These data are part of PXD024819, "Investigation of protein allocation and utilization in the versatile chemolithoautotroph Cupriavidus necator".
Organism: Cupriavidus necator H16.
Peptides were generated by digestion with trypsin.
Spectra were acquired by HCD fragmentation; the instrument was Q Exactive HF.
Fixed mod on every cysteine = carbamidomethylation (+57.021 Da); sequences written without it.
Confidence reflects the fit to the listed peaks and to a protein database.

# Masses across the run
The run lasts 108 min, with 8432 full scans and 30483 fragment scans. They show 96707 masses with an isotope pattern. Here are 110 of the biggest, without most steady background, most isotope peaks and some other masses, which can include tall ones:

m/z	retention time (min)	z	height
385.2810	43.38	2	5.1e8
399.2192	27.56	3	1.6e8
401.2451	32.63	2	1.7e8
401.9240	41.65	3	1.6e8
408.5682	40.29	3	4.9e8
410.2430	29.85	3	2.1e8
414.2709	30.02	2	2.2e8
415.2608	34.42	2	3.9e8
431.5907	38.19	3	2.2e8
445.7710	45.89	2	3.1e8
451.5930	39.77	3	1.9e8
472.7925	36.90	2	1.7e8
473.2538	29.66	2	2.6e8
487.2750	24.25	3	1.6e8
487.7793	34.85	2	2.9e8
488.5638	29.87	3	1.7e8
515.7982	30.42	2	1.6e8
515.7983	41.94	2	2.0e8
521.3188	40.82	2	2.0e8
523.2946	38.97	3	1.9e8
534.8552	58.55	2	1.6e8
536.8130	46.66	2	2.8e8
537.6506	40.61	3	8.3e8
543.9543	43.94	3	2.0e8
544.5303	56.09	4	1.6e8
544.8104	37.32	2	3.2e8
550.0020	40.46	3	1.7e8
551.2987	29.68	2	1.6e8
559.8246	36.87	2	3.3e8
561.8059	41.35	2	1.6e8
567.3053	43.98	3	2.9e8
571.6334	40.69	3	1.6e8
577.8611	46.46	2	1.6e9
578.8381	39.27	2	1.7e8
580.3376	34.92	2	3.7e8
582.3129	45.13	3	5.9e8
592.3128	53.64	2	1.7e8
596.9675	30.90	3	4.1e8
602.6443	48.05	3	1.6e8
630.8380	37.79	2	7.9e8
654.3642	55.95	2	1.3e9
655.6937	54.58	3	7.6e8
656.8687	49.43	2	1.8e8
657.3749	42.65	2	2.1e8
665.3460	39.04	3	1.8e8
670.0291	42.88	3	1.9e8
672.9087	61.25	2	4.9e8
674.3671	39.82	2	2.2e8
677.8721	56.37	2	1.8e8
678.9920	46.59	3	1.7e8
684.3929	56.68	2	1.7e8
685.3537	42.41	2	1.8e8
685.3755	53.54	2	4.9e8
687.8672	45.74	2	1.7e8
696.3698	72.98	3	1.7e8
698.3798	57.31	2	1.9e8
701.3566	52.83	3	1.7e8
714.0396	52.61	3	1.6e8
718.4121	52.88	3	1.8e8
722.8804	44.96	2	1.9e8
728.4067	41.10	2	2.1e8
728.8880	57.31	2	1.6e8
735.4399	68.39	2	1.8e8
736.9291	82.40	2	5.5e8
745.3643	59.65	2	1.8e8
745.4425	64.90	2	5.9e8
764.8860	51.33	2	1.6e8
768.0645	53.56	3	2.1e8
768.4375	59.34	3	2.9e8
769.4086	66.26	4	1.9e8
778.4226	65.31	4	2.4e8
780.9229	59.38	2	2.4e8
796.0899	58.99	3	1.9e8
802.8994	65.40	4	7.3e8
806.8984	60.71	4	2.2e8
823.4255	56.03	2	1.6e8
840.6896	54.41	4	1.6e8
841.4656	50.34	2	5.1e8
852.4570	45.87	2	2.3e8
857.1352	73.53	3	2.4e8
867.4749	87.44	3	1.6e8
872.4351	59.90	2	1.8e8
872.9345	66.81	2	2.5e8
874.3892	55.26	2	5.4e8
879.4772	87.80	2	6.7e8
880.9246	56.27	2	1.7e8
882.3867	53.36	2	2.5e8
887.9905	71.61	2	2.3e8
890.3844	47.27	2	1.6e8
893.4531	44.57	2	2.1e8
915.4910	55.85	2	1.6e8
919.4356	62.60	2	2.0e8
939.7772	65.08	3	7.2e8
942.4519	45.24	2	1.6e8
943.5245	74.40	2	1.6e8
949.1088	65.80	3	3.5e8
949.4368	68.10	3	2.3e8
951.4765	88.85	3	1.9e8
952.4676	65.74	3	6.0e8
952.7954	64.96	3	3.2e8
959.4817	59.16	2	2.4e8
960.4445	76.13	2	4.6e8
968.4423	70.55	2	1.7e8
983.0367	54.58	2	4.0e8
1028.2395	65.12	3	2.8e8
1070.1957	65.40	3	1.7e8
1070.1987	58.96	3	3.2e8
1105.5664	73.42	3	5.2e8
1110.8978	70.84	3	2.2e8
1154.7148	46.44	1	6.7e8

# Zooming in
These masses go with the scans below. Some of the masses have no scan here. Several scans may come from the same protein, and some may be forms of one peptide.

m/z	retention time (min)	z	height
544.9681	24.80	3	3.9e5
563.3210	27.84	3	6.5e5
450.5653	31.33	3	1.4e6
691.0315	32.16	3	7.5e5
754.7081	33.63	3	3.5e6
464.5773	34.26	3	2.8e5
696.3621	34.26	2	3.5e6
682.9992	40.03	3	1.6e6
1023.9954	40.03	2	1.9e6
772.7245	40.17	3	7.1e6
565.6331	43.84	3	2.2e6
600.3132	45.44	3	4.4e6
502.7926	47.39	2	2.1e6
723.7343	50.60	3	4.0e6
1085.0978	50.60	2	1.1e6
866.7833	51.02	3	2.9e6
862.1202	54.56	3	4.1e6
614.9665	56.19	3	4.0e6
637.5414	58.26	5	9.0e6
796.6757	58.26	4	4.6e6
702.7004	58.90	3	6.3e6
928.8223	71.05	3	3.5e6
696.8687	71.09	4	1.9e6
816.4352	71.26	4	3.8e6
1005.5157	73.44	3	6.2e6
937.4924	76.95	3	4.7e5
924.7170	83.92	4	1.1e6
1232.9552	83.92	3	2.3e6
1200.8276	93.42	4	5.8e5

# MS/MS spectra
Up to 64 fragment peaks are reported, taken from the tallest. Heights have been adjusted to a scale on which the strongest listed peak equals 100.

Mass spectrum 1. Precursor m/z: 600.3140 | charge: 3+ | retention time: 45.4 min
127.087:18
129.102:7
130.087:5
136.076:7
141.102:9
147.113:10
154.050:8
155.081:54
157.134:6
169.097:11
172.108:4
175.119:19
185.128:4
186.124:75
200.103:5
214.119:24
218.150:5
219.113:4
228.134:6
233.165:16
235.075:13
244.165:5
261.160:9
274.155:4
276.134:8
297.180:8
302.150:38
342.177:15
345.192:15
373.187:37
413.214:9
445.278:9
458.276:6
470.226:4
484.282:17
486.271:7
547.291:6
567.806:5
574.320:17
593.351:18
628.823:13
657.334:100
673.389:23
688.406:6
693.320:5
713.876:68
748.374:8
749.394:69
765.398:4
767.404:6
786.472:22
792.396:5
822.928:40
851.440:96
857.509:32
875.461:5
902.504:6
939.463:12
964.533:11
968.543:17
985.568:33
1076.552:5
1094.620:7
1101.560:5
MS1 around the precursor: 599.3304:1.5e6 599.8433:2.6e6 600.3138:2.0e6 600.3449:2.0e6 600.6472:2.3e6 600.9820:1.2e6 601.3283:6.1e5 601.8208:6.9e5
Peak identities: no ion series assigned
Proposed sequence: unassigned
Some peaks fit a peptide that may have been co-isolated: NVQALVENLAK [z=2] - y_1 147.113 | b_2 214.119 | y_2 218.150 | b_3 342.177 | b_4 413.214 | y_4 445.278 | y_5 574.320 | y_6 673.389 | y_7 786.472 | y_8 857.509 | y_9 985.568

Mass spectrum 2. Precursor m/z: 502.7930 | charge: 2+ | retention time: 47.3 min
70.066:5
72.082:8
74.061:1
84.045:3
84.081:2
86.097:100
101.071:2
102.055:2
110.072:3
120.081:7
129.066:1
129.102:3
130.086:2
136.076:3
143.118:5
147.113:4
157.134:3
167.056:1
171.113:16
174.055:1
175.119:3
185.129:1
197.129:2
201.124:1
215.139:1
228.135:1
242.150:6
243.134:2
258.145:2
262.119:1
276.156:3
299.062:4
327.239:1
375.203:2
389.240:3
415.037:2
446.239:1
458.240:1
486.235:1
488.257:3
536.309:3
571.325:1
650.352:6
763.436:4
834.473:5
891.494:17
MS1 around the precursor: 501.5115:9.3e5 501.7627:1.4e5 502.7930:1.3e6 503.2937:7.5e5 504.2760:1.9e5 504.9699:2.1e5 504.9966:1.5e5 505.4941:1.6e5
Peak identities: y_1 +K 147.113 | y_2 +E 276.156 | y_3 +L 389.240 | y_4 +F 536.309 | y_5 +N 650.352 | y_6 +L 763.436 | y_7 +A 834.473 | y_8 +G 891.494 | b_2 +IG 171.113 | b_3 +A 242.150 | y_1-H2O 129.102 | y_1-NH3 130.086 | y_2-H2O 258.145 | a_2 143.118 | internal GA-CO 101.071 | internal GA 129.066 | internal AL-CO 157.134 | internal AL 185.129 | internal LE-CO 215.139 | internal LN 228.135 | internal LE 243.134 | internal NF 262.119 | internal LNF 375.203 | internal ALNF 446.239 | E-H2O immonium 84.045 | K-NH3 immonium 84.081 | L/I immonium 86.097 | E immonium 102.055 | F immonium 120.081
Proposed sequence: IGALNFLEK
Assignment confidence: 0.90
Also possible: none close

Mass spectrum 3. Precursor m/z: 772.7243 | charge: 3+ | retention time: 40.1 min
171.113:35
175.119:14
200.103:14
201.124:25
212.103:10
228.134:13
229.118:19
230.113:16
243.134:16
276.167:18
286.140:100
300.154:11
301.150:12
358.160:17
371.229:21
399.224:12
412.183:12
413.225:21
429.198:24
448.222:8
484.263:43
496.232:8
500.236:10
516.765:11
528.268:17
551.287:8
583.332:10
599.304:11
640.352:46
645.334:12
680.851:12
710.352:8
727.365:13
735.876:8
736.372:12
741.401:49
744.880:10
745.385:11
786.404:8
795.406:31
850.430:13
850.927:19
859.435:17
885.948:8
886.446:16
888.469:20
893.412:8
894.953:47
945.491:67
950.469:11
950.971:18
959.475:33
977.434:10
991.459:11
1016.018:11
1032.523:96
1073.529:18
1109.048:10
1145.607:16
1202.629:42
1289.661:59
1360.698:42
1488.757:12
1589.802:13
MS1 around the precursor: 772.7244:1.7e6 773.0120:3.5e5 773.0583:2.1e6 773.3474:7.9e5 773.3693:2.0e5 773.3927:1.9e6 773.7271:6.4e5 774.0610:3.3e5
Peak identities: y_1 +R 175.119 | y_2 +T 276.167 | y_3 +H 413.225 | y_4 +A 484.263 | y_5 +V 583.332 | y_6 +G 640.352 | y_7 +T 741.401 | y_8 +F 888.469 | y_9 +G 945.491 | y_10 +S 1032.523 | y_10++ 516.765 | y_11 +L 1145.607 | y_12 +G 1202.629 | y_13 +S 1289.661 | y_13++ 645.334 | y_14 +A 1360.698 | y_14++ 680.851 | y_15 +Q 1488.757 | y_15++ 744.880 | y_16 +T 1589.802 | y_16++ 795.406 | y_17++ +Q 859.435 | y_18++ +A 894.953 | y_19++ +E 959.475 | y_20++ +L 1016.018 | y_21++ +D 1073.529 | y_22++ +A 1109.048 | b_2 +VA 171.113 | b_3 +D 286.140 | b_4 +L 399.224 | b_5 +E 528.268 | b_6 +A 599.304 | b_7 +Q 727.365 | y_15-H2O++ 735.876 | y_15-NH3++ 736.372 | y_16-H2O++ 786.404 | y_17-H2O++ 850.430 | y_17-NH3++ 850.927 | y_18-H2O++ 885.948 | y_18-NH3++ 886.446 | y_19-H2O++ 950.469 | y_19-NH3++ 950.971 | a_4 371.229 | internal AQ 200.103 | internal LS 201.124 | internal QT-H2O 212.103 | internal GVA 228.134 | internal DL 229.118 | internal QT 230.113 | internal LE 243.134 | internal ADL 300.154 | internal AQT 301.150 | internal DLE 358.160 | internal ADLE 429.198 | y_15++ iso1 745.385
Proposed sequence: VADLEAQTQASGLSGFTGVAHTR
Assignment confidence: 0.99
Also possible: none close
From: Glutamine--fructose-6-phosphate aminotransferase [isomerizing] (glmS, Q0KF06)

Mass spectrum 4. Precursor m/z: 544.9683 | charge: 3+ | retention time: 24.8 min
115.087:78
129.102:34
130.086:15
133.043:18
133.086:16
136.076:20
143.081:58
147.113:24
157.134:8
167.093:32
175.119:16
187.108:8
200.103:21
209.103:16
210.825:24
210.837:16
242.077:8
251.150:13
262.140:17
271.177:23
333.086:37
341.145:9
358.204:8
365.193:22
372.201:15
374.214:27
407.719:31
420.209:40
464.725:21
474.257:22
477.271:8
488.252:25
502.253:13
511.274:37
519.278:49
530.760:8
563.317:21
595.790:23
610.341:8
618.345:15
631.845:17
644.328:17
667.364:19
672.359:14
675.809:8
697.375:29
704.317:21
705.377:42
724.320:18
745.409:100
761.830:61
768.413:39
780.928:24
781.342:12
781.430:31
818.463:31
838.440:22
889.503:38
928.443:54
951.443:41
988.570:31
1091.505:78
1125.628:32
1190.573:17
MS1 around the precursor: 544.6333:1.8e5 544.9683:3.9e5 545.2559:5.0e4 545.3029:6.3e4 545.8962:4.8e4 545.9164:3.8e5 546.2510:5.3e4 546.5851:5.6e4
Peak identities: no ion series assigned
Proposed sequence: no reliable match
Some peaks fit a peptide that may have been co-isolated: INGCVYCASVHAQR [z=3] - y_1 175.119 | y_3 374.214 | y_4 511.274 | y_5 610.341 | y_6 697.375 | y_7 768.413 | y_8 928.443 | y_9 1091.505 | y_10 1190.573

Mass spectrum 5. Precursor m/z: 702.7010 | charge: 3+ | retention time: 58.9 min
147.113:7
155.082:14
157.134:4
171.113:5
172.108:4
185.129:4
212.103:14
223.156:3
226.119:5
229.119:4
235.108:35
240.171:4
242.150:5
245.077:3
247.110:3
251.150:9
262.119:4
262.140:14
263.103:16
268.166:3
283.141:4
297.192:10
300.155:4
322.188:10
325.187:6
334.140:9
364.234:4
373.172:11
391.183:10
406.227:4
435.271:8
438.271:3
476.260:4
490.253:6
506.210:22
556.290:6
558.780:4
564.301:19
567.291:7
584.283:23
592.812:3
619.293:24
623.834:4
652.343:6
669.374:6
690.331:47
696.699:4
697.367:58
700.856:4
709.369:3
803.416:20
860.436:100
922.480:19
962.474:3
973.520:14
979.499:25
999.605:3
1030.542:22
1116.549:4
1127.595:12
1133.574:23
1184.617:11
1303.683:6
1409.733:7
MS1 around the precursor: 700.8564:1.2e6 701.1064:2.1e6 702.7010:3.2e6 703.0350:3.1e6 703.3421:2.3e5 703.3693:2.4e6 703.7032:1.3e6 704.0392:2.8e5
Peak identities: y_1 +K 147.113 | y_2 +D 262.140 | y_3 +E 391.183 | y_4 +D 506.210 | y_5 +L 619.293 | y_6 +A 690.331 | y_7 +L 803.416 | y_8 +G 860.436 | y_9 +L 973.520 | y_10 +G 1030.542 | y_11 +P 1127.595 | y_11++ 564.301 | y_12 +G 1184.617 | y_12++ 592.812 | y_14 +PQ 1409.733 | b_2 +DF 263.103 | b_3 +A 334.140 | b_5 +LH 584.283 | b_6 +L 697.367 | b_8 +PQ 922.480 | b_9 +G 979.499 | b_9++ 490.253 | b_11 +PG 1133.574 | b_11++ 567.291 | b_12++ +L 623.834 | b_13 +G 1303.683 | b_13++ 652.343 | y_3-H2O 373.172 | b_9-NH3 962.474 | b_11-NH3 1116.549 | b_11-NH3++ 558.780 | a_2 235.108 | a_5 556.290 | a_6 669.374 | parent-H2O+++ 696.699 | internal GP 155.082 | internal AL-CO 157.134 | internal GL 171.113 | internal AL 185.129 | internal GPG 212.103 | internal LH-CO 223.156 | internal PQ 226.119 | internal LD 229.119 | internal GLA 242.150 | internal DE 245.077 | internal LH 251.150 | internal PGL 268.166 | internal PQG 283.141 | internal ALD 300.155 | internal ALH 322.188 | internal GPGL 325.187 | internal LHL 364.234 | internal ALHL 435.271 | internal PGLGL 438.271 | internal HLPQ 476.260
Proposed sequence: DFALHLPQGPGLGLALDEDK
Assignment confidence: 0.99
Also possible: none close
From: Muconate cycloisomerase (catB1, Q7WWT7)

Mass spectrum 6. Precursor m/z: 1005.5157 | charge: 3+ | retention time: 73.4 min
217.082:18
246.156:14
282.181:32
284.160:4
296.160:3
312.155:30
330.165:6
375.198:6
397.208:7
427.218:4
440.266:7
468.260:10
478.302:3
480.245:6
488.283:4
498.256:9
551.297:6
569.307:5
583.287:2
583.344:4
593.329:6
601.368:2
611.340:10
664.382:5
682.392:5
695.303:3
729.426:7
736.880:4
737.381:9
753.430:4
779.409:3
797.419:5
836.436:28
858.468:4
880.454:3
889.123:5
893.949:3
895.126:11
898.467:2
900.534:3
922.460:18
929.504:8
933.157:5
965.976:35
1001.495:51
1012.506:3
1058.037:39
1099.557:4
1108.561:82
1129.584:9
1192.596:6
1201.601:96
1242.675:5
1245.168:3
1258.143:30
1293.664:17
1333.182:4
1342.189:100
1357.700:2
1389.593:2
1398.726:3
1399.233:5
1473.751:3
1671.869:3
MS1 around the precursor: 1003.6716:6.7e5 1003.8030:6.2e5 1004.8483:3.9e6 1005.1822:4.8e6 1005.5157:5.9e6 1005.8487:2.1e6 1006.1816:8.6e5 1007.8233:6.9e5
Peak identities: y_2 +AR 246.156 | y_3 +E 375.198 | y_4 +L 488.283 | y_5 +L 601.368 | y_6 +Q 729.426 | y_7 +E 858.468 | y_8 +A 929.504 | y_10 +AE 1129.584 | y_11 +I 1242.675 | y_12 +D 1357.700 | y_15 +TGR 1671.869 | y_15++ 836.436 | y_16++ +D 893.949 | y_17++ +G 922.460 | y_18++ +S 965.976 | y_19++ +A 1001.495 | y_20++ +L 1058.037 | y_21++ +T 1108.561 | y_22++ +W 1201.601 | y_23++ +L 1258.143 | y_24++ +A 1293.664 | y_25++ +P 1342.189 | y_25+++ 895.126 | y_26++ +L 1398.726 | b_2 +DT 217.082 | b_3 +L 330.165 | b_4 +P 427.218 | b_5 +A 498.256 | b_6 +L 611.340 | b_7 +W 797.419 | b_8 +T 898.467 | y_21-H2O++ 1099.557 | y_22-H2O++ 1192.596 | y_25-H2O++ 1333.182 | b_3-H2O 312.155 | b_5-H2O 480.245 | b_6-H2O 593.329 | b_7-H2O 779.409 | b_8-H2O 880.454 | a_6 583.344 | internal LPA 282.181 | internal PALW 468.260 | internal PALWT 569.307 | internal PALWTL 682.392 | y_26++ iso1 1399.233
Proposed sequence: DTLPALWTLASGDTGRDIAEAEQLLEAR selected as M+2
Assignment confidence: 0.99
Also possible: none close
From: Muconate cycloisomerase (catB1, Q7WWT7)

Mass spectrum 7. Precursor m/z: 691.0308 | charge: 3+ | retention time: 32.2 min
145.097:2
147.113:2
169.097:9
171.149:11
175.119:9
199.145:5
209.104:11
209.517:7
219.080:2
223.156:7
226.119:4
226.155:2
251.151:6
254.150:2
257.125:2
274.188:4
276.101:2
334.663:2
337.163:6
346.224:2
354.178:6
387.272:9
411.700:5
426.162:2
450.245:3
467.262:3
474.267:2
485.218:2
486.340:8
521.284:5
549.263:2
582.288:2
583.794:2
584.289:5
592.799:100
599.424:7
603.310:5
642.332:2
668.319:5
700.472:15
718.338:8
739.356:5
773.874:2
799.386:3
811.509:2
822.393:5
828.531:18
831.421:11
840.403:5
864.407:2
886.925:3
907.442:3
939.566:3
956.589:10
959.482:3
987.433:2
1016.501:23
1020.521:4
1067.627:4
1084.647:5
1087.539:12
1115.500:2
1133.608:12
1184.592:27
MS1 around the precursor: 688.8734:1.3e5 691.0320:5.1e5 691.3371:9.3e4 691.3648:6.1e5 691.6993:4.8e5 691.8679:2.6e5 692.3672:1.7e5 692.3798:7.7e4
Peak identities: y_1 +R 175.119 | y_2 +V 274.188 | y_3 +I 387.272 | y_4 +V 486.340 | y_5 +L 599.424 | y_6 +T 700.472 | y_7 +Q 828.531 | y_8 +Q 956.589 | y_9 +Q 1084.647 | b_2 +AH 209.104 | b_3 +Q 337.163 | b_4 +L 450.245 | b_5 +A 521.284 | b_6 +M[Oxidation] 668.319 | b_6++ 334.663 | b_7 +A 739.356 | b_8 +T 840.403 | b_9 +M[Oxidation] 987.433 | b_10 +Q 1115.500 | y_7-NH3 811.509 | y_8-NH3 939.566 | y_9-NH3 1067.627 | b_8-H2O 822.393 | b_8-H2O++ 411.700 | b_9-H2O++ 485.218
Proposed sequence: AHQLAM[Oxidation]ATM[Oxidation]QQQTLVIVR
Assignment confidence: 0.99
Also possible: none close
From: Muconate cycloisomerase (catB1, Q7WWT7)

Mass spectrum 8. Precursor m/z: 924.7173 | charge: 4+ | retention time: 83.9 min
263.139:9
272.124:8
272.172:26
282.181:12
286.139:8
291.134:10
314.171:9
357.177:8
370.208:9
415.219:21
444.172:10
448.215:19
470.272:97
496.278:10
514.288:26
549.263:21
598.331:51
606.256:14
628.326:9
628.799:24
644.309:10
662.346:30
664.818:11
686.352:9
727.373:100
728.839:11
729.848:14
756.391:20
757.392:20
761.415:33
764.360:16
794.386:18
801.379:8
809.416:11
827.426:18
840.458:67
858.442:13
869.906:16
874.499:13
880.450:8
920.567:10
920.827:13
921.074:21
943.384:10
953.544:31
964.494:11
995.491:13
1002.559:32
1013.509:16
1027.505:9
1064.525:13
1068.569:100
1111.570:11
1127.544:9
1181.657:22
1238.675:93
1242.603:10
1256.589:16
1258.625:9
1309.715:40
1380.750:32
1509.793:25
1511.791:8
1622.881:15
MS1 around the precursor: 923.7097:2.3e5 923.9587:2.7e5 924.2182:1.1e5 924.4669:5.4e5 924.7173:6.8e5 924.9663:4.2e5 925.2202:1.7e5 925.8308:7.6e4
Peak identities: y_2 +PR 272.172 | y_4 +PT 470.272 | y_5 +Q 598.331 | y_6 +E 727.373 | y_7 +I 840.458 | y_8 +L 953.544 | y_9 +D 1068.569 | y_10 +I 1181.657 | y_11 +G 1238.675 | y_12 +A 1309.715 | y_13 +A 1380.750 | y_14 +E 1509.793 | y_15 +L 1622.881 | b_4 415.219 | b_5 +V 514.288 | b_6 +N 628.326 | b_7 +Q 756.391 | b_8 +A 827.426 | b_9 +W 1013.509 | b_10 +N 1127.544 | b_11 +E 1256.589 | b_3-H2O 282.181 | b_5-H2O 496.278 | b_8-H2O 809.416 | b_9-H2O 995.491 | internal AEA 272.124 | internal GID 286.139 | internal VDV 314.171 | internal AGID 357.177 | internal NEAE 444.172 | b_7 iso1 757.392
Proposed sequence: VTVDVNQAWNEAEAATGIAMLEAAGIDLIEQPTPR selected as M+2
Assignment confidence: 0.99
Also possible: none close
From: Muconate cycloisomerase (catB1, Q7WWT7)

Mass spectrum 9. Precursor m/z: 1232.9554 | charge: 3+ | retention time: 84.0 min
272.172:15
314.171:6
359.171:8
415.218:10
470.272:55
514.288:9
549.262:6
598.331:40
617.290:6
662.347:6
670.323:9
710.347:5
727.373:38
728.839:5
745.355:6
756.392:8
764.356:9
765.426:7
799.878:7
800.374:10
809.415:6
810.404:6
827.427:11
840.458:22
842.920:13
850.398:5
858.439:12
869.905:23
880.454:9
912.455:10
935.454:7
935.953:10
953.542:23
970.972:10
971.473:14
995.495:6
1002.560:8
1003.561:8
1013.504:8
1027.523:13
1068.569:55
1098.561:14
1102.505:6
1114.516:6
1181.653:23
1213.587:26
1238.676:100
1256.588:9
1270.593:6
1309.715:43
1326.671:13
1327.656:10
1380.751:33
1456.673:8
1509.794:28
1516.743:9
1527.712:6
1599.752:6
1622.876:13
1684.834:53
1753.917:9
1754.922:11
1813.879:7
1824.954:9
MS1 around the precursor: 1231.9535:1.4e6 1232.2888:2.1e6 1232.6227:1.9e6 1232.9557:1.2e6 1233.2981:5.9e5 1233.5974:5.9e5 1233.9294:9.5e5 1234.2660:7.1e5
Peak identities: y_2 +PR 272.172 | y_4 +PT 470.272 | y_5 +Q 598.331 | y_6 +E 727.373 | y_7 +I 840.458 | y_8 +L 953.542 | y_9 +D 1068.569 | y_10 +I 1181.653 | y_11 +G 1238.676 | y_12 +A 1309.715 | y_13 +A 1380.751 | y_14 +E 1509.794 | y_15 +L 1622.876 | y_16 +M 1753.917 | y_17 +A 1824.954 | b_4 415.218 | b_5 +V 514.288 | b_7 +NQ 756.392 | b_8 +A 827.427 | b_9 +W 1013.504 | b_11 +NE 1256.588 | b_13 +AE 1456.673 | b_14 +A 1527.712 | y_6-NH3 710.347 | b_8-H2O 809.415 | b_8-NH3 810.404 | b_9-H2O 995.495 | internal VDV 314.171 | y_16 iso1 1754.922
Proposed sequence: VTVDVNQAWNEAEAATGIAMLEAAGIDLIEQPTPR selected as M+3
Assignment confidence: 0.99
Also possible: none close
From: Muconate cycloisomerase (catB1, Q7WWT7)

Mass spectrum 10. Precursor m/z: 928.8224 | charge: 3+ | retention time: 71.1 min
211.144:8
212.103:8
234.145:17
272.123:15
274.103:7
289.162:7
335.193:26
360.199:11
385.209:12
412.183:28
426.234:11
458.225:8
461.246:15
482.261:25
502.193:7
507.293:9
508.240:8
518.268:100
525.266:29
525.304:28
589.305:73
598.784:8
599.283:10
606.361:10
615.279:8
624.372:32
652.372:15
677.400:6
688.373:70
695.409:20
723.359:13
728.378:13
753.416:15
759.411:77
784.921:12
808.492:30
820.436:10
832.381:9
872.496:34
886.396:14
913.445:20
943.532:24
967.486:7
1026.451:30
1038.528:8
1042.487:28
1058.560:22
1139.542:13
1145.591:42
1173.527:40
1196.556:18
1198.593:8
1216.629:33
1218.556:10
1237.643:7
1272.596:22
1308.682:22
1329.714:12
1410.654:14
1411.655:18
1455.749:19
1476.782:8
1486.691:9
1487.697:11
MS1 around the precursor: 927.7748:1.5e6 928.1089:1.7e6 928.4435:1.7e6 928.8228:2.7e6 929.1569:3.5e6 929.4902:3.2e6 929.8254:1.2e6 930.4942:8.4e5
Peak identities: y_2 +NR 289.162 | y_3 +A 360.199 | y_4 +T 461.246 | y_5 +G 518.268 | y_6 +A 589.305 | y_7 +V 688.373 | y_8 +A 759.411 | y_9 +L 872.496 | y_10 +A 943.532 | y_11 +D 1058.560 | y_12 +S 1145.591 | y_13 +A 1216.629 | y_14 +L 1329.714 | y_15 +F 1476.782 | b_5 426.234 | b_6 +V 525.304 | b_7 +V 624.372 | b_8 +A 695.409 | b_9 +L 808.492 | b_13 1237.643 | b_14 +A 1308.682 | b_15 +F 1455.749 | b_6-H2O 507.293 | b_7-H2O 606.361 | b_8-H2O 677.400 | internal PL 211.144 | internal ASD 274.103
Proposed sequence: AGSPLVVALGENEAFLASDALAVAGTANR
Assignment confidence: 0.99
Also possible: none close
From: Glutamine--fructose-6-phosphate aminotransferase [isomerizing] (glmS, Q0KF06)

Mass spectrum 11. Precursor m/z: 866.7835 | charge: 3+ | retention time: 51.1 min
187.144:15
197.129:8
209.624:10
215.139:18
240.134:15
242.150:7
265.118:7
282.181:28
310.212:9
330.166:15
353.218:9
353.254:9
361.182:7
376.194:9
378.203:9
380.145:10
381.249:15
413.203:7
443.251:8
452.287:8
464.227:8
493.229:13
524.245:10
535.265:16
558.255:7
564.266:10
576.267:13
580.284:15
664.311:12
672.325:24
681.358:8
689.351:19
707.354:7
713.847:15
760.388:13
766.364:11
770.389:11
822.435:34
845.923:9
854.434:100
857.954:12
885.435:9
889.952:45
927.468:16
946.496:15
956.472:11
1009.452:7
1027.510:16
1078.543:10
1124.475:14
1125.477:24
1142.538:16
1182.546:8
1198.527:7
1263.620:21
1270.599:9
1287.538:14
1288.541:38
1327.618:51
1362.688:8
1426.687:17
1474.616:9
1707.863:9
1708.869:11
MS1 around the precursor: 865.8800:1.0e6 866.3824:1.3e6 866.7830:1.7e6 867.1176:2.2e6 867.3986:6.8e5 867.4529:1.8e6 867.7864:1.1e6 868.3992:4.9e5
Peak identities: y_4 464.227 | y_5 +A 535.265 | y_6 +H 672.325 | y_8 +NV 885.435 | y_9 +A 956.472 | y_10 +A 1027.510 | y_11 +D 1142.538 | y_12 +Q 1270.599 | y_13 +G 1327.618 | y_13++ 664.311 | y_14 +V 1426.687 | y_14++ 713.847 | y_15++ +L 770.389 | y_17 +PA 1707.863 | y_17++ 854.434 | y_18++ +A 889.952 | y_19++ +L 946.496 | y_21++ +TY 1078.543 | b_2 +LT 215.139 | b_4 +ID 443.251 | y_13-CH4SO 1263.620 | y_14-CH4SO 1362.688 | y_17-CH4SO++ 822.435 | y_17-NH3++ 845.923 | y_18-CH4SO++ 857.954 | b_2-H2O 197.129 | b_3-H2O 310.212 | b_6-H2O 689.351 | a_2 187.144 | internal APA 240.134 | internal TY 265.118 | internal LAP 282.181 | internal TID 330.166 | internal LAPA 353.218 | internal TYL 378.203 | internal DTY 380.145 | internal PALV 381.249 | internal IDTY 493.229 | y_17 iso1 1708.869
Proposed sequence: LTIDTYLAPALVGQDAANVHAAM[Oxidation]AR
Assignment confidence: 0.99
Also possible: none close
From: Muconate cycloisomerase (catB1, Q7WWT7)
Likely also present: VSAWYDNEWGFSNR [z=2] - y_3 376.194 | y_5 580.284 | y_6 766.364 | y_8 1009.452 | y_9 1124.475 | y_10 1287.538

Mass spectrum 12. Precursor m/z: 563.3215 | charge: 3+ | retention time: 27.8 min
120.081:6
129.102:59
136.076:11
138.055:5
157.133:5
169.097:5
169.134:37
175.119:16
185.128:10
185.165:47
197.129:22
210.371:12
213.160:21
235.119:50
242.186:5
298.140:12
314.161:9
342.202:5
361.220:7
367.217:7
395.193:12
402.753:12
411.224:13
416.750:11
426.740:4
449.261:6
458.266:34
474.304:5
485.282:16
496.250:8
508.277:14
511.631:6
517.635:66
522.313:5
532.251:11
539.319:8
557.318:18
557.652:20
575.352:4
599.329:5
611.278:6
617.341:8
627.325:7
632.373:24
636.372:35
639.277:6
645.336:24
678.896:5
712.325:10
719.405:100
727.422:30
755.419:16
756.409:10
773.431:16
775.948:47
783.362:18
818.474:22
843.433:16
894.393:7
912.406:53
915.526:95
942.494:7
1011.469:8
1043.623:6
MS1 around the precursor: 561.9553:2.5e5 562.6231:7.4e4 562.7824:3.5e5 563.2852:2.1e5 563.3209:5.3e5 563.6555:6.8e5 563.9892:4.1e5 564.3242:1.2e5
Peak identities: y_1 +R 175.119 | y_3 +SV 361.220 | y_4 +L 474.304 | y_5 +T 575.352 | y_6 +G 632.373 | y_7 +S 719.405 | y_8 +V 818.474 | y_9 +P 915.526 | y_9++ 458.266 | y_10 +K 1043.623 | y_10++ 522.313 | y_13++ +AEL 678.896 | y_14++ +P 727.422 | y_15++ +P 775.948 | y_15+++ 517.635 | b_2 +HP 235.119 | b_5 +PAE 532.251 | b_6 +L 645.336 | b_7 +K 773.431 | b_9++ +PV 485.282 | y_9-H2O++ 449.261 | b_3-H2O 314.161 | b_6-H2O 627.325 | b_7-H2O 755.419 | b_7-NH3 756.409 | b_8-H2O++ 426.740 | a_6 617.341 | parent-H2O+++ 557.318 | internal PA 169.097 | internal PV-CO 169.134 | internal PV 197.129 | internal LK 242.186 | internal PAE 298.140 | internal PPAE 395.193 | internal PAEL 411.224 | internal PPAEL 508.277 | internal PAELK 539.319 | internal PPAELK 636.372 | parent-H2O+++ iso1 557.652
Proposed sequence: HPPAELKPVSGTLSVR
Assignment confidence: 0.99
Also possible: none close
From: Outer membrane protein assembly factor BamB (bamB, Q0K965)

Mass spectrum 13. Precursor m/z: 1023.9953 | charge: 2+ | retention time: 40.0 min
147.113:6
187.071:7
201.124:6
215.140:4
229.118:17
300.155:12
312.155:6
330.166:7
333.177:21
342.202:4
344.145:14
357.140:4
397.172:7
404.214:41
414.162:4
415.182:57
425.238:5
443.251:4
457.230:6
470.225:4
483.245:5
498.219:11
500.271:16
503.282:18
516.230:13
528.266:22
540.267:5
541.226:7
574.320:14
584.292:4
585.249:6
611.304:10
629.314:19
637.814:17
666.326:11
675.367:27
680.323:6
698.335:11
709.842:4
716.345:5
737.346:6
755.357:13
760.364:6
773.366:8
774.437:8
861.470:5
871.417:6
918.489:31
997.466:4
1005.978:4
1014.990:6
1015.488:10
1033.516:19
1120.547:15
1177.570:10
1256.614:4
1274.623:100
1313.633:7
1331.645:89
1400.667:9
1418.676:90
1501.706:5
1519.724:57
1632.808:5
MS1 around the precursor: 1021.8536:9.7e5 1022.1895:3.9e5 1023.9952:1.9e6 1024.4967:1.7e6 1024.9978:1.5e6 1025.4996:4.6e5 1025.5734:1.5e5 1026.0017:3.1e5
Peak identities: y_1 +K 147.113 | y_3 +GE 333.177 | y_4 +A 404.214 | y_5 +V 503.282 | y_6 +A 574.320 | y_7 +T 675.367 | y_8 +V 774.437 | y_9 +S 861.470 | y_10 +G 918.489 | y_11 +D 1033.516 | y_12 +S 1120.547 | y_13 +G 1177.570 | y_14 +P 1274.623 | y_14++ 637.814 | y_15 +G 1331.645 | y_15++ 666.326 | y_16 +S 1418.676 | y_16++ 709.842 | y_17 +T 1519.724 | y_17++ 760.364 | y_18 +L 1632.808 | b_2 +AD 187.071 | b_3 +L 300.155 | b_4 +D 415.182 | b_5 +L 528.266 | b_6 +T 629.314 | b_7 +S 716.345 | b_8 +G 773.366 | y_14-H2O 1256.614 | y_15-H2O 1313.633 | y_16-H2O 1400.667 | y_17-H2O 1501.706 | b_4-H2O 397.172 | b_6-H2O 611.304 | b_7-H2O 698.335 | b_8-H2O 755.357 | a_5 500.271 | parent-H2O++ 1014.990 | parent-NH3++ 1015.488 | internal VT 201.124 | internal LT 215.140 | internal DL 229.118 | internal DLT-H2O 312.155 | internal DLT 330.166 | internal LDL 342.202 | internal DLD 344.145 | internal PGSD 357.140 | internal PGSDG 414.162 | internal LDLT 443.251 | internal DLDL 457.230
Proposed sequence: ADLDLTSGPGSDGSVTAVAGEK
Assignment confidence: 0.99
Also possible: none close
From: Outer membrane protein assembly factor BamB (bamB, Q0K965)

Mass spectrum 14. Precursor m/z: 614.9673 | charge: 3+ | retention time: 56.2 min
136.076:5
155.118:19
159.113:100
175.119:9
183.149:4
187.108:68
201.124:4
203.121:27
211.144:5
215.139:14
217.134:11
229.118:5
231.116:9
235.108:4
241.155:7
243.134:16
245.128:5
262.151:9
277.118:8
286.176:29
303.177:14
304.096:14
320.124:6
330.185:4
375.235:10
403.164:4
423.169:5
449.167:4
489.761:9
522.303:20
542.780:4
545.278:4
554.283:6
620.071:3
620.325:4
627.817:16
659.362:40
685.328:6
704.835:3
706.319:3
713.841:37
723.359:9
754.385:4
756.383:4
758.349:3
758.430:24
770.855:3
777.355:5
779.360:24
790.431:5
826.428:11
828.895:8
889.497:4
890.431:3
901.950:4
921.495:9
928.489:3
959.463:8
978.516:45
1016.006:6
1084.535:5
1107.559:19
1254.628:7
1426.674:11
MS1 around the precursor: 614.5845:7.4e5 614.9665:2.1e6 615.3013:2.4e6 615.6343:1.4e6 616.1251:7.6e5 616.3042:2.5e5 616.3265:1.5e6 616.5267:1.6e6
Peak identities: y_1 +R 175.119 | y_2 +S 262.151 | y_3 +L 375.235 | y_4 +F 522.303 | y_5 +H 659.362 | y_5++ 330.185 | y_6 +V 758.430 | y_7 +Y 921.495 | y_8 +G 978.516 | y_8++ 489.761 | y_9 +E 1107.559 | y_9++ 554.283 | y_10 +F 1254.628 | y_10++ 627.817 | y_11++ +D 685.328 | y_12 +G 1426.674 | y_12++ 713.841 | y_13++ +M 779.360 | y_14++ +V 828.895 | b_2 +SV 187.108 | b_3 +V 286.176 | y_9-H2O++ 545.278 | y_12-H2O++ 704.835 | y_13-NH3++ 770.855 | a_2 159.113 | internal LS 201.124 | internal VM-CO 203.121 | internal VM 231.116 | internal FE 277.118 | internal MGD 304.096 | internal GDF 320.124 | internal VMGD 403.164 | internal GDFE 449.167 | Y immonium 136.076
Proposed sequence: SVVMGDFEGYVHFLSR
Assignment confidence: 0.99
Also possible: none close
From: Outer membrane protein assembly factor BamB (bamB, Q0K965)

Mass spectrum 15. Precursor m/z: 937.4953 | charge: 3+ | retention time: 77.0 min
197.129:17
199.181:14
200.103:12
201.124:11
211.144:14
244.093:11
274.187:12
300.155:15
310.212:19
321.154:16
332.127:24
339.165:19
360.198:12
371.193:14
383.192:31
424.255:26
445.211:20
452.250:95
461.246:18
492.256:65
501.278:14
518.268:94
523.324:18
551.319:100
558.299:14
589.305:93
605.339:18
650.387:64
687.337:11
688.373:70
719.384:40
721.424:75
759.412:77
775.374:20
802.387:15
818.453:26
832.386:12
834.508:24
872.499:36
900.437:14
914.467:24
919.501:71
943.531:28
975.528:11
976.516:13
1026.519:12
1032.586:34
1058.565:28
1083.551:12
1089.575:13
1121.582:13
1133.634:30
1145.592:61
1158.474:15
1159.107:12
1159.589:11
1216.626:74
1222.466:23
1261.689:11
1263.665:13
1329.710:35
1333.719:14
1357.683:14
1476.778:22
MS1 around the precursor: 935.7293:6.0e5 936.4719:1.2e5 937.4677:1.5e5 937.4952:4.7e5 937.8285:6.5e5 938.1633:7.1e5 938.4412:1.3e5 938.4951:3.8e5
Compared with scan 10, this peptide measures about 26.02 Da heavier. Recurring here: scan 10's y_8, y_9, y_10, y_11, y_12, y_13, y_14 and y_15. Shifted by that mass: scan 10's b_5 to 452.250, b_6 to 551.319, b_7 to 650.387, b_8 to 721.424, b_9 to 834.508.
Peak identities: y_3 +ANR 360.198 | y_4 +T 461.246 | y_5 +G 518.268 | y_6 +A 589.305 | y_7 +V 688.373 | y_8 +A 759.412 | y_9 +L 872.499 | y_10 +A 943.531 | y_11 +D 1058.565 | y_12 +S 1145.592 | y_13 +A 1216.626 | y_14 +L 1329.710 | y_15 +F 1476.778 | b_4 339.165 | b_5 +L 452.250 | b_6 +V 551.319 | b_7 +V 650.387 | b_8 +A 721.424 | b_9 +L 834.508 | b_13 1263.665 | y_23-H2O++ 1121.582 | b_4-H2O 321.154 | a_5 424.255 | a_6 523.324 | internal PL 211.144 | internal EN 244.093 | internal LGE 300.155 | internal PLV 310.212 | internal ALGE 371.193
Proposed sequence: [Delta:H(2)C(2)]-AGSPLVVALGENEAFLASDALAVAGTANR
Assignment confidence: 0.90
Also possible: none close
From: Glutamine--fructose-6-phosphate aminotransferase [isomerizing] (glmS, Q0KF06)

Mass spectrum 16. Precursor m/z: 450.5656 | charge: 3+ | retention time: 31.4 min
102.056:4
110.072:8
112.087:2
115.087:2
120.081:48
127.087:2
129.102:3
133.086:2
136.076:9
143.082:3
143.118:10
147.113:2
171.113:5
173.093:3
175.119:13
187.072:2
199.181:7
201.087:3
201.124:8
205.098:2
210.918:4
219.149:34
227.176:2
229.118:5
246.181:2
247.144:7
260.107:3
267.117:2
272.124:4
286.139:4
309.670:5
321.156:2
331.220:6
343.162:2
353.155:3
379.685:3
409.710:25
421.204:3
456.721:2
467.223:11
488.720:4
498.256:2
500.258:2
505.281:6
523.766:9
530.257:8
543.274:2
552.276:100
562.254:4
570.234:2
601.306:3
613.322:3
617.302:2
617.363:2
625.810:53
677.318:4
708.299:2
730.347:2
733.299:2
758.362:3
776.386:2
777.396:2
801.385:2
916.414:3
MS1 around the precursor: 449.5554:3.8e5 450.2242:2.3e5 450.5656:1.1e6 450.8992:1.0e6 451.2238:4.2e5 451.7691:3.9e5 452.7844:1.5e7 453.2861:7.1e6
Peak identities: y_1 +R 175.119 | y_2 +R 331.220 | y_5++ +TGE 309.670 | y_7++ +AE 409.710 | y_8++ +D 467.223 | y_9++ +L 523.766 | y_10++ +G 552.276 | y_11++ +F 625.810 | b_2 +VF 247.144 | y_4-NH3 500.258 | y_5-NH3 601.306 | y_6-NH3 730.347 | y_7-NH3 801.385 | y_8-NH3 916.414 | y_10-H2O++ 543.274 | y_11-NH3++ 617.302 | a_2 219.149 | internal GL-CO 143.118 | internal GL 171.113 | internal AE-CO 173.093 | internal DA 187.072 | internal AE 201.087 | internal LD-CO 201.124 | internal FG 205.098 | internal LD 229.118 | internal GLD 286.139 | E immonium 102.056 | R-NH3 immonium 112.087 | F immonium 120.081
Proposed sequence: VFGLDAETGERR
Assignment confidence: 0.99
Also possible: none close
From: Outer membrane protein assembly factor BamB (bamB, Q0K965)

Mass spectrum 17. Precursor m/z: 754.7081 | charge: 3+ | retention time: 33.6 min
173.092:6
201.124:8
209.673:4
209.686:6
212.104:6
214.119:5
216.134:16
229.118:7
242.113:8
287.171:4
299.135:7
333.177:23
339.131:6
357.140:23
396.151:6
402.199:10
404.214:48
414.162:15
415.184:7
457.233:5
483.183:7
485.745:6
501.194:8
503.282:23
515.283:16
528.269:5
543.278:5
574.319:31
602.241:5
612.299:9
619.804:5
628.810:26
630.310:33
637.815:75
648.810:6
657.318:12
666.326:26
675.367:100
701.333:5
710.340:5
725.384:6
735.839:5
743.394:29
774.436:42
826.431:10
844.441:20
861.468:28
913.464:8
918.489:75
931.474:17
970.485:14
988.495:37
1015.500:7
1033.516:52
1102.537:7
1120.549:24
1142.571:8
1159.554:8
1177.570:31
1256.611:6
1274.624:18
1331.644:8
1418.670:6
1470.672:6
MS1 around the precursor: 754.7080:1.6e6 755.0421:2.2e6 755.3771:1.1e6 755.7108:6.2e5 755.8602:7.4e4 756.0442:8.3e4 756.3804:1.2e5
Against scan 13, the neutral mass is about 215.13 Da heavier. The peaks in common include scan 13's y_11, y_12, y_13, y_14, y_14++, y_15, y_15++ and y_16. Shifted by that mass: that scan's b_2 to 402.199 (b_4 here), b_3 to 515.283 (b_5 here), b_4 to 630.310 (b_6 here), b_5 to 743.394 (b_7 here), b_6 to 844.441 (b_8 here).
Peak identities: y_3 +GEK 333.177 | y_4 +A 404.214 | y_5 +V 503.282 | y_6 +A 574.319 | y_7 +T 675.367 | y_8 +V 774.436 | y_9 +S 861.468 | y_10 +G 918.489 | y_11 +D 1033.516 | y_12 +S 1120.549 | y_13 +G 1177.570 | y_14 +P 1274.624 | y_14++ 637.815 | y_15 +G 1331.644 | y_15++ 666.326 | y_16 +S 1418.670 | b_2 +SK 216.134 | b_3 +A 287.171 | b_4 +D 402.199 | b_5 +L 515.283 | b_6 +D 630.310 | b_7 +L 743.394 | b_8 +T 844.441 | b_9 +S 931.474 | b_10 +G 988.495 | b_11++ +P 543.278 | b_12 +G 1142.571 | b_15++ +SDG 701.333 | y_11-H2O 1015.500 | y_12-H2O 1102.537 | y_13-H2O 1159.554 | y_14-H2O 1256.611 | y_14-H2O++ 628.810 | y_15-H2O++ 657.318 | b_6-H2O 612.299 | b_7-H2O 725.384 | b_8-H2O 826.431 | b_9-H2O 913.464 | b_9-H2O++ 457.233 | b_10-H2O 970.485 | b_10-H2O++ 485.745 | b_16-H2O 1470.672 | b_16-H2O++ 735.839 | internal TA 173.092 | internal VT 201.124 | internal GPG 212.104 | internal DL 229.118 | internal SGP 242.113 | internal SGPG 299.135 | internal PGSD 357.140 | internal PGSDG 414.162 | internal ADLD 415.184 | internal PGSDGS 501.194
Proposed sequence: SKADLDLTSGPGSDGSVTAVAGEK
Assignment confidence: 0.99
Also possible: none close
From: Outer membrane protein assembly factor BamB (bamB, Q0K965)

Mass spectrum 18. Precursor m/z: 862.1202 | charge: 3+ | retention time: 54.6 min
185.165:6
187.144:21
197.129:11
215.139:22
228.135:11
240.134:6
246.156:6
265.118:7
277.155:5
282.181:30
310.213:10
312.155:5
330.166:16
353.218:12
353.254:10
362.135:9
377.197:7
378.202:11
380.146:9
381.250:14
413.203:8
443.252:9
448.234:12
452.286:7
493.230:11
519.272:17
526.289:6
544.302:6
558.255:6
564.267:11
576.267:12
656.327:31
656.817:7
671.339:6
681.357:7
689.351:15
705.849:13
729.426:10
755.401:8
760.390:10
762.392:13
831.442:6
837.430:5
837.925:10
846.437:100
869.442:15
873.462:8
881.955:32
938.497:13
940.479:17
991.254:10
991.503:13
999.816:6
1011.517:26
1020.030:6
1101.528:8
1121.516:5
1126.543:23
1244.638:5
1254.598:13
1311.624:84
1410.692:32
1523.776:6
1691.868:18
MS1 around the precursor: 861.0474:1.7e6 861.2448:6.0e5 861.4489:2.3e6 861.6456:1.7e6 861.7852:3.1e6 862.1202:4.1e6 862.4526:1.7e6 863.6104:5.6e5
Peak identities: y_2 +AR 246.156 | y_3 +M 377.197 | y_4 +A 448.234 | y_5 +A 519.272 | y_6 +H 656.327 | y_7 +V 755.401 | y_7++ 378.202 | y_8 +N 869.442 | y_9 +A 940.479 | y_10 +A 1011.517 | y_11 +D 1126.543 | y_12 +Q 1254.598 | y_13 +G 1311.624 | y_14 +V 1410.692 | y_14++ 705.849 | y_15 +L 1523.776 | y_15++ 762.392 | y_17 +PA 1691.868 | y_17++ 846.437 | y_18++ +A 881.955 | y_19++ +L 938.497 | y_20++ +Y 1020.030 | b_2 +LT 215.139 | b_4 +ID 443.252 | b_5 +T 544.302 | y_17-H2O++ 837.430 | y_17-NH3++ 837.925 | b_2-H2O 197.129 | b_3-H2O 310.213 | b_5-H2O 526.289 | b_6-H2O 689.351 | a_2 187.144 | internal APA 240.134 | internal TY 265.118 | internal YL 277.155 | internal LAP 282.181 | internal TID-H2O 312.155 | internal TID 330.166 | internal LAPA 353.218 | internal DTY-H2O 362.135 | internal DTY 380.146 | internal PALV 381.250 | internal IDTY 493.230
Proposed sequence: LTIDTYLAPALVGQDAANVHAAMAR selected as M+2
Assignment confidence: 0.99
Also possible: none close
From: Muconate cycloisomerase (catB1, Q7WWT7)

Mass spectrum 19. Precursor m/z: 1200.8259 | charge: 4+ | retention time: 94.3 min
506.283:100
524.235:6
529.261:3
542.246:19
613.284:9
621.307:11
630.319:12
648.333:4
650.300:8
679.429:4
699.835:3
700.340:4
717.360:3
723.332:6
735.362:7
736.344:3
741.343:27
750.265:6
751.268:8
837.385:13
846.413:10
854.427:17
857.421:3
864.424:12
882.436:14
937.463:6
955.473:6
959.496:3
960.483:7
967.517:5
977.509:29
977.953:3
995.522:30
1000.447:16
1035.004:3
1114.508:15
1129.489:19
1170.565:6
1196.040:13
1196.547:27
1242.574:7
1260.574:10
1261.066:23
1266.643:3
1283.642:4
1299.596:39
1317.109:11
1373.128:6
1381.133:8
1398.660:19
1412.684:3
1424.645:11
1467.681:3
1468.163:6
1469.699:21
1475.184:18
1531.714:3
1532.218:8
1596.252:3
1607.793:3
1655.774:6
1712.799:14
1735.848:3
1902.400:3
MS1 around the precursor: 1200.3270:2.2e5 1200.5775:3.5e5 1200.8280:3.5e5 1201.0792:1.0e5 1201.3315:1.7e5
Peak identities: no ion series assigned
Proposed sequence: not identified

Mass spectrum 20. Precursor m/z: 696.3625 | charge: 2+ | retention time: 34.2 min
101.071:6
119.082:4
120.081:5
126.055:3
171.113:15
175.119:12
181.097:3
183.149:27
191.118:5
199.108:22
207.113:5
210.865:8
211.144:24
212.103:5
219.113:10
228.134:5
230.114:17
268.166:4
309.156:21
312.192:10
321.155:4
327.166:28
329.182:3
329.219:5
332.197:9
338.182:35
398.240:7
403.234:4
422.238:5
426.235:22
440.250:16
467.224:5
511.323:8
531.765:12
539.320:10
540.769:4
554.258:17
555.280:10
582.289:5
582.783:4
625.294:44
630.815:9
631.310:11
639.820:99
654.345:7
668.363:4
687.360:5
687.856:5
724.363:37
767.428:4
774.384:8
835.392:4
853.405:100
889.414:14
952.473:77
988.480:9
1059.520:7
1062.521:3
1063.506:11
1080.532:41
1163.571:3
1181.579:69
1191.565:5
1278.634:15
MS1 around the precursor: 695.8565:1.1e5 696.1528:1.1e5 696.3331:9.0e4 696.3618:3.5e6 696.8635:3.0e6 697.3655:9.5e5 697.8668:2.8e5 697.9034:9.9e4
Peak identities: y_1 +R 175.119 | y_2 +Y 338.182 | y_3 +E 467.224 | y_4 +S 554.258 | y_5 +A 625.294 | y_6 +V 724.363 | y_7 +E 853.405 | y_8 +V 952.473 | y_9 +Q 1080.532 | y_9++ 540.769 | y_10 +T 1181.579 | y_11 +P 1278.634 | y_11++ 639.820 | b_2 +IP 211.144 | b_3 +T 312.192 | b_4 +Q 440.250 | b_5 +V 539.320 | b_6 +E 668.363 | b_7 +V 767.428 | y_2-NH3 321.155 | y_7-H2O 835.392 | y_9-H2O 1062.521 | y_9-NH3 1063.506 | y_9-H2O++ 531.765 | y_10-H2O 1163.571 | y_10-H2O++ 582.289 | y_10-NH3++ 582.783 | y_11-H2O++ 630.815 | y_11-NH3++ 631.310 | b_4-H2O 422.238 | a_2 183.149 | a_5 511.323 | parent-H2O++ 687.360 | internal VA 171.113 | internal PT-H2O 181.097 | internal PT 199.108 | internal TQ-H2O 212.103 | internal QV 228.134 | internal TQ 230.114 | internal PTQ-H2O 309.156 | internal PTQ 327.166 | internal TQV 329.182 | internal PTQV 426.235 | internal PTQVE 555.280 | internal PTQVEV 654.345 | Q immonium 101.071 | parent-H2O++ iso1 687.856
Proposed sequence: IPTQVEVASEYR
Assignment confidence: 0.99
Also possible: none close
From: Glutamine--fructose-6-phosphate aminotransferase [isomerizing] (glmS, Q0KF06)

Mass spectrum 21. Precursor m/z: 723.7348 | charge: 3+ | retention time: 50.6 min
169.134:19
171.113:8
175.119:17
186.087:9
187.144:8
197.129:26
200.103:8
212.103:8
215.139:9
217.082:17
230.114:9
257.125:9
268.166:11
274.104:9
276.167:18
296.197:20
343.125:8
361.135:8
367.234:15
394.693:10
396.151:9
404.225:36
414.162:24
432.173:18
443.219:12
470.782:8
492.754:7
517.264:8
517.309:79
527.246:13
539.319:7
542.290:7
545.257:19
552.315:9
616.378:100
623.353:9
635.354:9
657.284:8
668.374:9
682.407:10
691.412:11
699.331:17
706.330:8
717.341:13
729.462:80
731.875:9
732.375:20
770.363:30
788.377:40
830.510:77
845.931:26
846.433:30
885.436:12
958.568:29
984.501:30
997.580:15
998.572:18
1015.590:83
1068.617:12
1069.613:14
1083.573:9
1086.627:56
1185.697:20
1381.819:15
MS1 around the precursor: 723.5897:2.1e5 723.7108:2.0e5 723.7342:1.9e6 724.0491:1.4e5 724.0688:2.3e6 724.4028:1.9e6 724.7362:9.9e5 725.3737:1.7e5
Peak identities: y_1 +R 175.119 | y_2 +T 276.167 | y_3 +Q 404.225 | y_4 +I 517.309 | y_5 +V 616.378 | y_6 +L 729.462 | y_7 +T 830.510 | y_8 +Q 958.568 | y_9 +G 1015.590 | y_10 +A 1086.627 | y_11 +V 1185.697 | y_13 +PV 1381.819 | y_13++ 691.412 | b_2 +TD 217.082 | b_3 +G 274.104 | b_4 +S 361.135 | b_5 +A 432.173 | b_6 +I 545.257 | b_8 +TA 717.341 | b_9 +A 788.377 | b_10 +P 885.436 | b_11 +V 984.501 | b_12 +V 1083.573 | y_8-H2O++ 470.782 | y_9-H2O 997.580 | y_9-NH3 998.572 | y_10-H2O 1068.617 | y_13-H2O++ 682.407 | b_4-H2O 343.125 | b_5-H2O 414.162 | b_6-H2O 527.246 | b_8-H2O 699.331 | b_9-H2O 770.363 | a_6 517.264 | internal PV-CO 169.134 | internal VA 171.113 | internal GQ 186.087 | internal IT-CO 187.144 | internal PV 197.129 | internal QT-H2O 212.103 | internal IT 215.139 | internal QT 230.114 | internal AGQ 257.125 | internal APV 268.166 | internal PVV 296.197 | internal APVV 367.234 | internal PVVAGQ 552.315 | y_10-H2O iso1 1069.613
Proposed sequence: TDGSAITAAPVVAGQTLVIQTR
Assignment confidence: 0.99
Also possible: none close
From: Outer membrane protein assembly factor BamB (bamB, Q0K965)

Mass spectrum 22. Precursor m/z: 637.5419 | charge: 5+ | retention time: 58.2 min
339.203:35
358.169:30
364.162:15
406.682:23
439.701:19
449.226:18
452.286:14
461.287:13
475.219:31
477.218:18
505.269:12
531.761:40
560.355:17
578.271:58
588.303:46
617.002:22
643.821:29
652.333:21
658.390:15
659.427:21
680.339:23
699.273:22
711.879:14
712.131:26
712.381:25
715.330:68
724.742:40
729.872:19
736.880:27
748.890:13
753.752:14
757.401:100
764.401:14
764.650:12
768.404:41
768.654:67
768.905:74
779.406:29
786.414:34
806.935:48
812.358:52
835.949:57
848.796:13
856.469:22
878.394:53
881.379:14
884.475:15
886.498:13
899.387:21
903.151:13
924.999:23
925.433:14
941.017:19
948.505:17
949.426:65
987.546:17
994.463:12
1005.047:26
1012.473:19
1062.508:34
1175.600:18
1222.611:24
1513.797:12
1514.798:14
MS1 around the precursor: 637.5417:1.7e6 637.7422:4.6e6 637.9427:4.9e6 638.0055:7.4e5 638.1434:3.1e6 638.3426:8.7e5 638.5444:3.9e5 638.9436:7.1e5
Peak identities: y_5 578.271 | y_6 +H 715.330 | y_6++ 358.169 | y_7 +Y 878.394 | y_7++ 439.701 | y_8 +A 949.426 | y_8++ 475.219 | y_9 +L 1062.508 | y_9++ 531.761 | y_10 +L 1175.600 | y_10++ 588.303 | y_11++ +Q 652.333 | y_13 +PL 1513.797 | y_13++ 757.401 | y_13+++ 505.269 | y_14++ +V 806.935 | y_15++ +V 856.469 | y_16++ +H 924.999 | y_16+++ 617.002 | y_19+++ +PIL 724.742 | y_20+++ +S 753.752 | y_23+++ +GDL 848.796 | b_7 812.358 | b_7++ 406.682 | b_8 +L 925.433 | b_9 +S 1012.473 | b_11 +PI 1222.611 | b_13++ +LH 736.880 | b_14++ +V 786.414 | b_15++ +V 835.949 | b_16++ +P 884.475 | b_17++ +L 941.017 | b_18++ +Q 1005.047 | b_24+++ 903.151 | y_11-NH3++ 643.821 | y_13-NH3++ 748.890 | b_9-H2O 994.463 | internal PLQ 339.203 | internal PEH 364.162 | internal PLQL 452.286 | internal PILH 461.287 | internal PILHV 560.355 | internal PILHVV 659.427 | internal PEHYGD 699.273 | y_13 iso1 1514.798
Proposed sequence: LPEHYGDLSPILHVVPLQLLAYHTACAR
Assignment confidence: 0.99
Also possible: none close
From: Glutamine--fructose-6-phosphate aminotransferase [isomerizing] (glmS, Q0KF06)

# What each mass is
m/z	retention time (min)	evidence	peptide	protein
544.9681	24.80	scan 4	unlabelled	-
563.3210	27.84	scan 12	HPPAELKPVSGTLSVR	bamB
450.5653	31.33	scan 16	VFGLDAETGERR	bamB
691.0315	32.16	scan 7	AHQLAM[Oxidation]ATM[Oxidation]QQQTLVIVR	catB1
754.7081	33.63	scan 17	SKADLDLTSGPGSDGSVTAVAGEK	bamB
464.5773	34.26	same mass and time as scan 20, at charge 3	IPTQVEVASEYR	glmS
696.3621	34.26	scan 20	IPTQVEVASEYR	glmS
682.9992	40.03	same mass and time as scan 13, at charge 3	ADLDLTSGPGSDGSVTAVAGEK	bamB
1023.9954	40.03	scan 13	ADLDLTSGPGSDGSVTAVAGEK	bamB
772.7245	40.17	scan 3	VADLEAQTQASGLSGFTGVAHTR	glmS
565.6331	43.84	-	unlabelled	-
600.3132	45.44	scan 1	unlabelled	-
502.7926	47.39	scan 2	IGALNFLEK	-
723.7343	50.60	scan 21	TDGSAITAAPVVAGQTLVIQTR	bamB
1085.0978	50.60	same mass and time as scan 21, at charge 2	TDGSAITAAPVVAGQTLVIQTR	bamB
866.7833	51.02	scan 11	LTIDTYLAPALVGQDAANVHAAM[Oxidation]AR	catB1
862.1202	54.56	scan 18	LTIDTYLAPALVGQDAANVHAAMAR selected as M+2	catB1
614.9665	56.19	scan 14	SVVMGDFEGYVHFLSR	bamB
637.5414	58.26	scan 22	LPEHYGDLSPILHVVPLQLLAYHTACAR	glmS
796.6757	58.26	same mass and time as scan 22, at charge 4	LPEHYGDLSPILHVVPLQLLAYHTACAR	glmS
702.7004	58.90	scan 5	DFALHLPQGPGLGLALDEDK	catB1
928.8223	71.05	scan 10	AGSPLVVALGENEAFLASDALAVAGTANR	glmS
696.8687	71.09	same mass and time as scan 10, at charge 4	AGSPLVVALGENEAFLASDALAVAGTANR	glmS
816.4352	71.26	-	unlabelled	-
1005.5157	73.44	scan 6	DTLPALWTLASGDTGRDIAEAEQLLEAR selected as M+2	catB1
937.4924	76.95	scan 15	[Delta:H(2)C(2)]-AGSPLVVALGENEAFLASDALAVAGTANR	glmS
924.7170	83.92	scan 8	VTVDVNQAWNEAEAATGIAMLEAAGIDLIEQPTPR selected as M+2	catB1
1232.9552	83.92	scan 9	VTVDVNQAWNEAEAATGIAMLEAAGIDLIEQPTPR selected as M+3	catB1
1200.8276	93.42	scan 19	unlabelled	-

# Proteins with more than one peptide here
- Scans 3, 10, 15, 20 and 22: 4 peptides of Glutamine--fructose-6-phosphate aminotransferase [isomerizing] (glmS, Q0KF06). These scans cover residues 51-73, 180-208, 323-334 and 568-595 of its 612 residues.
- Scans 5, 6, 7, 8, 9, 11 and 18: 5 peptides of Muconate cycloisomerase (catB1, Q7WWT7). These scans cover residues 21-38, 69-93, 134-161, 195-229 and 347-366 of its 375 residues.
- Scans 12, 13, 14, 16, 17 and 21: 6 peptides of Outer membrane protein assembly factor BamB (bamB, Q0K965). These scans cover residues 42-57, 104-127, 169-180, 334-349 and 360-381 of its 391 residues.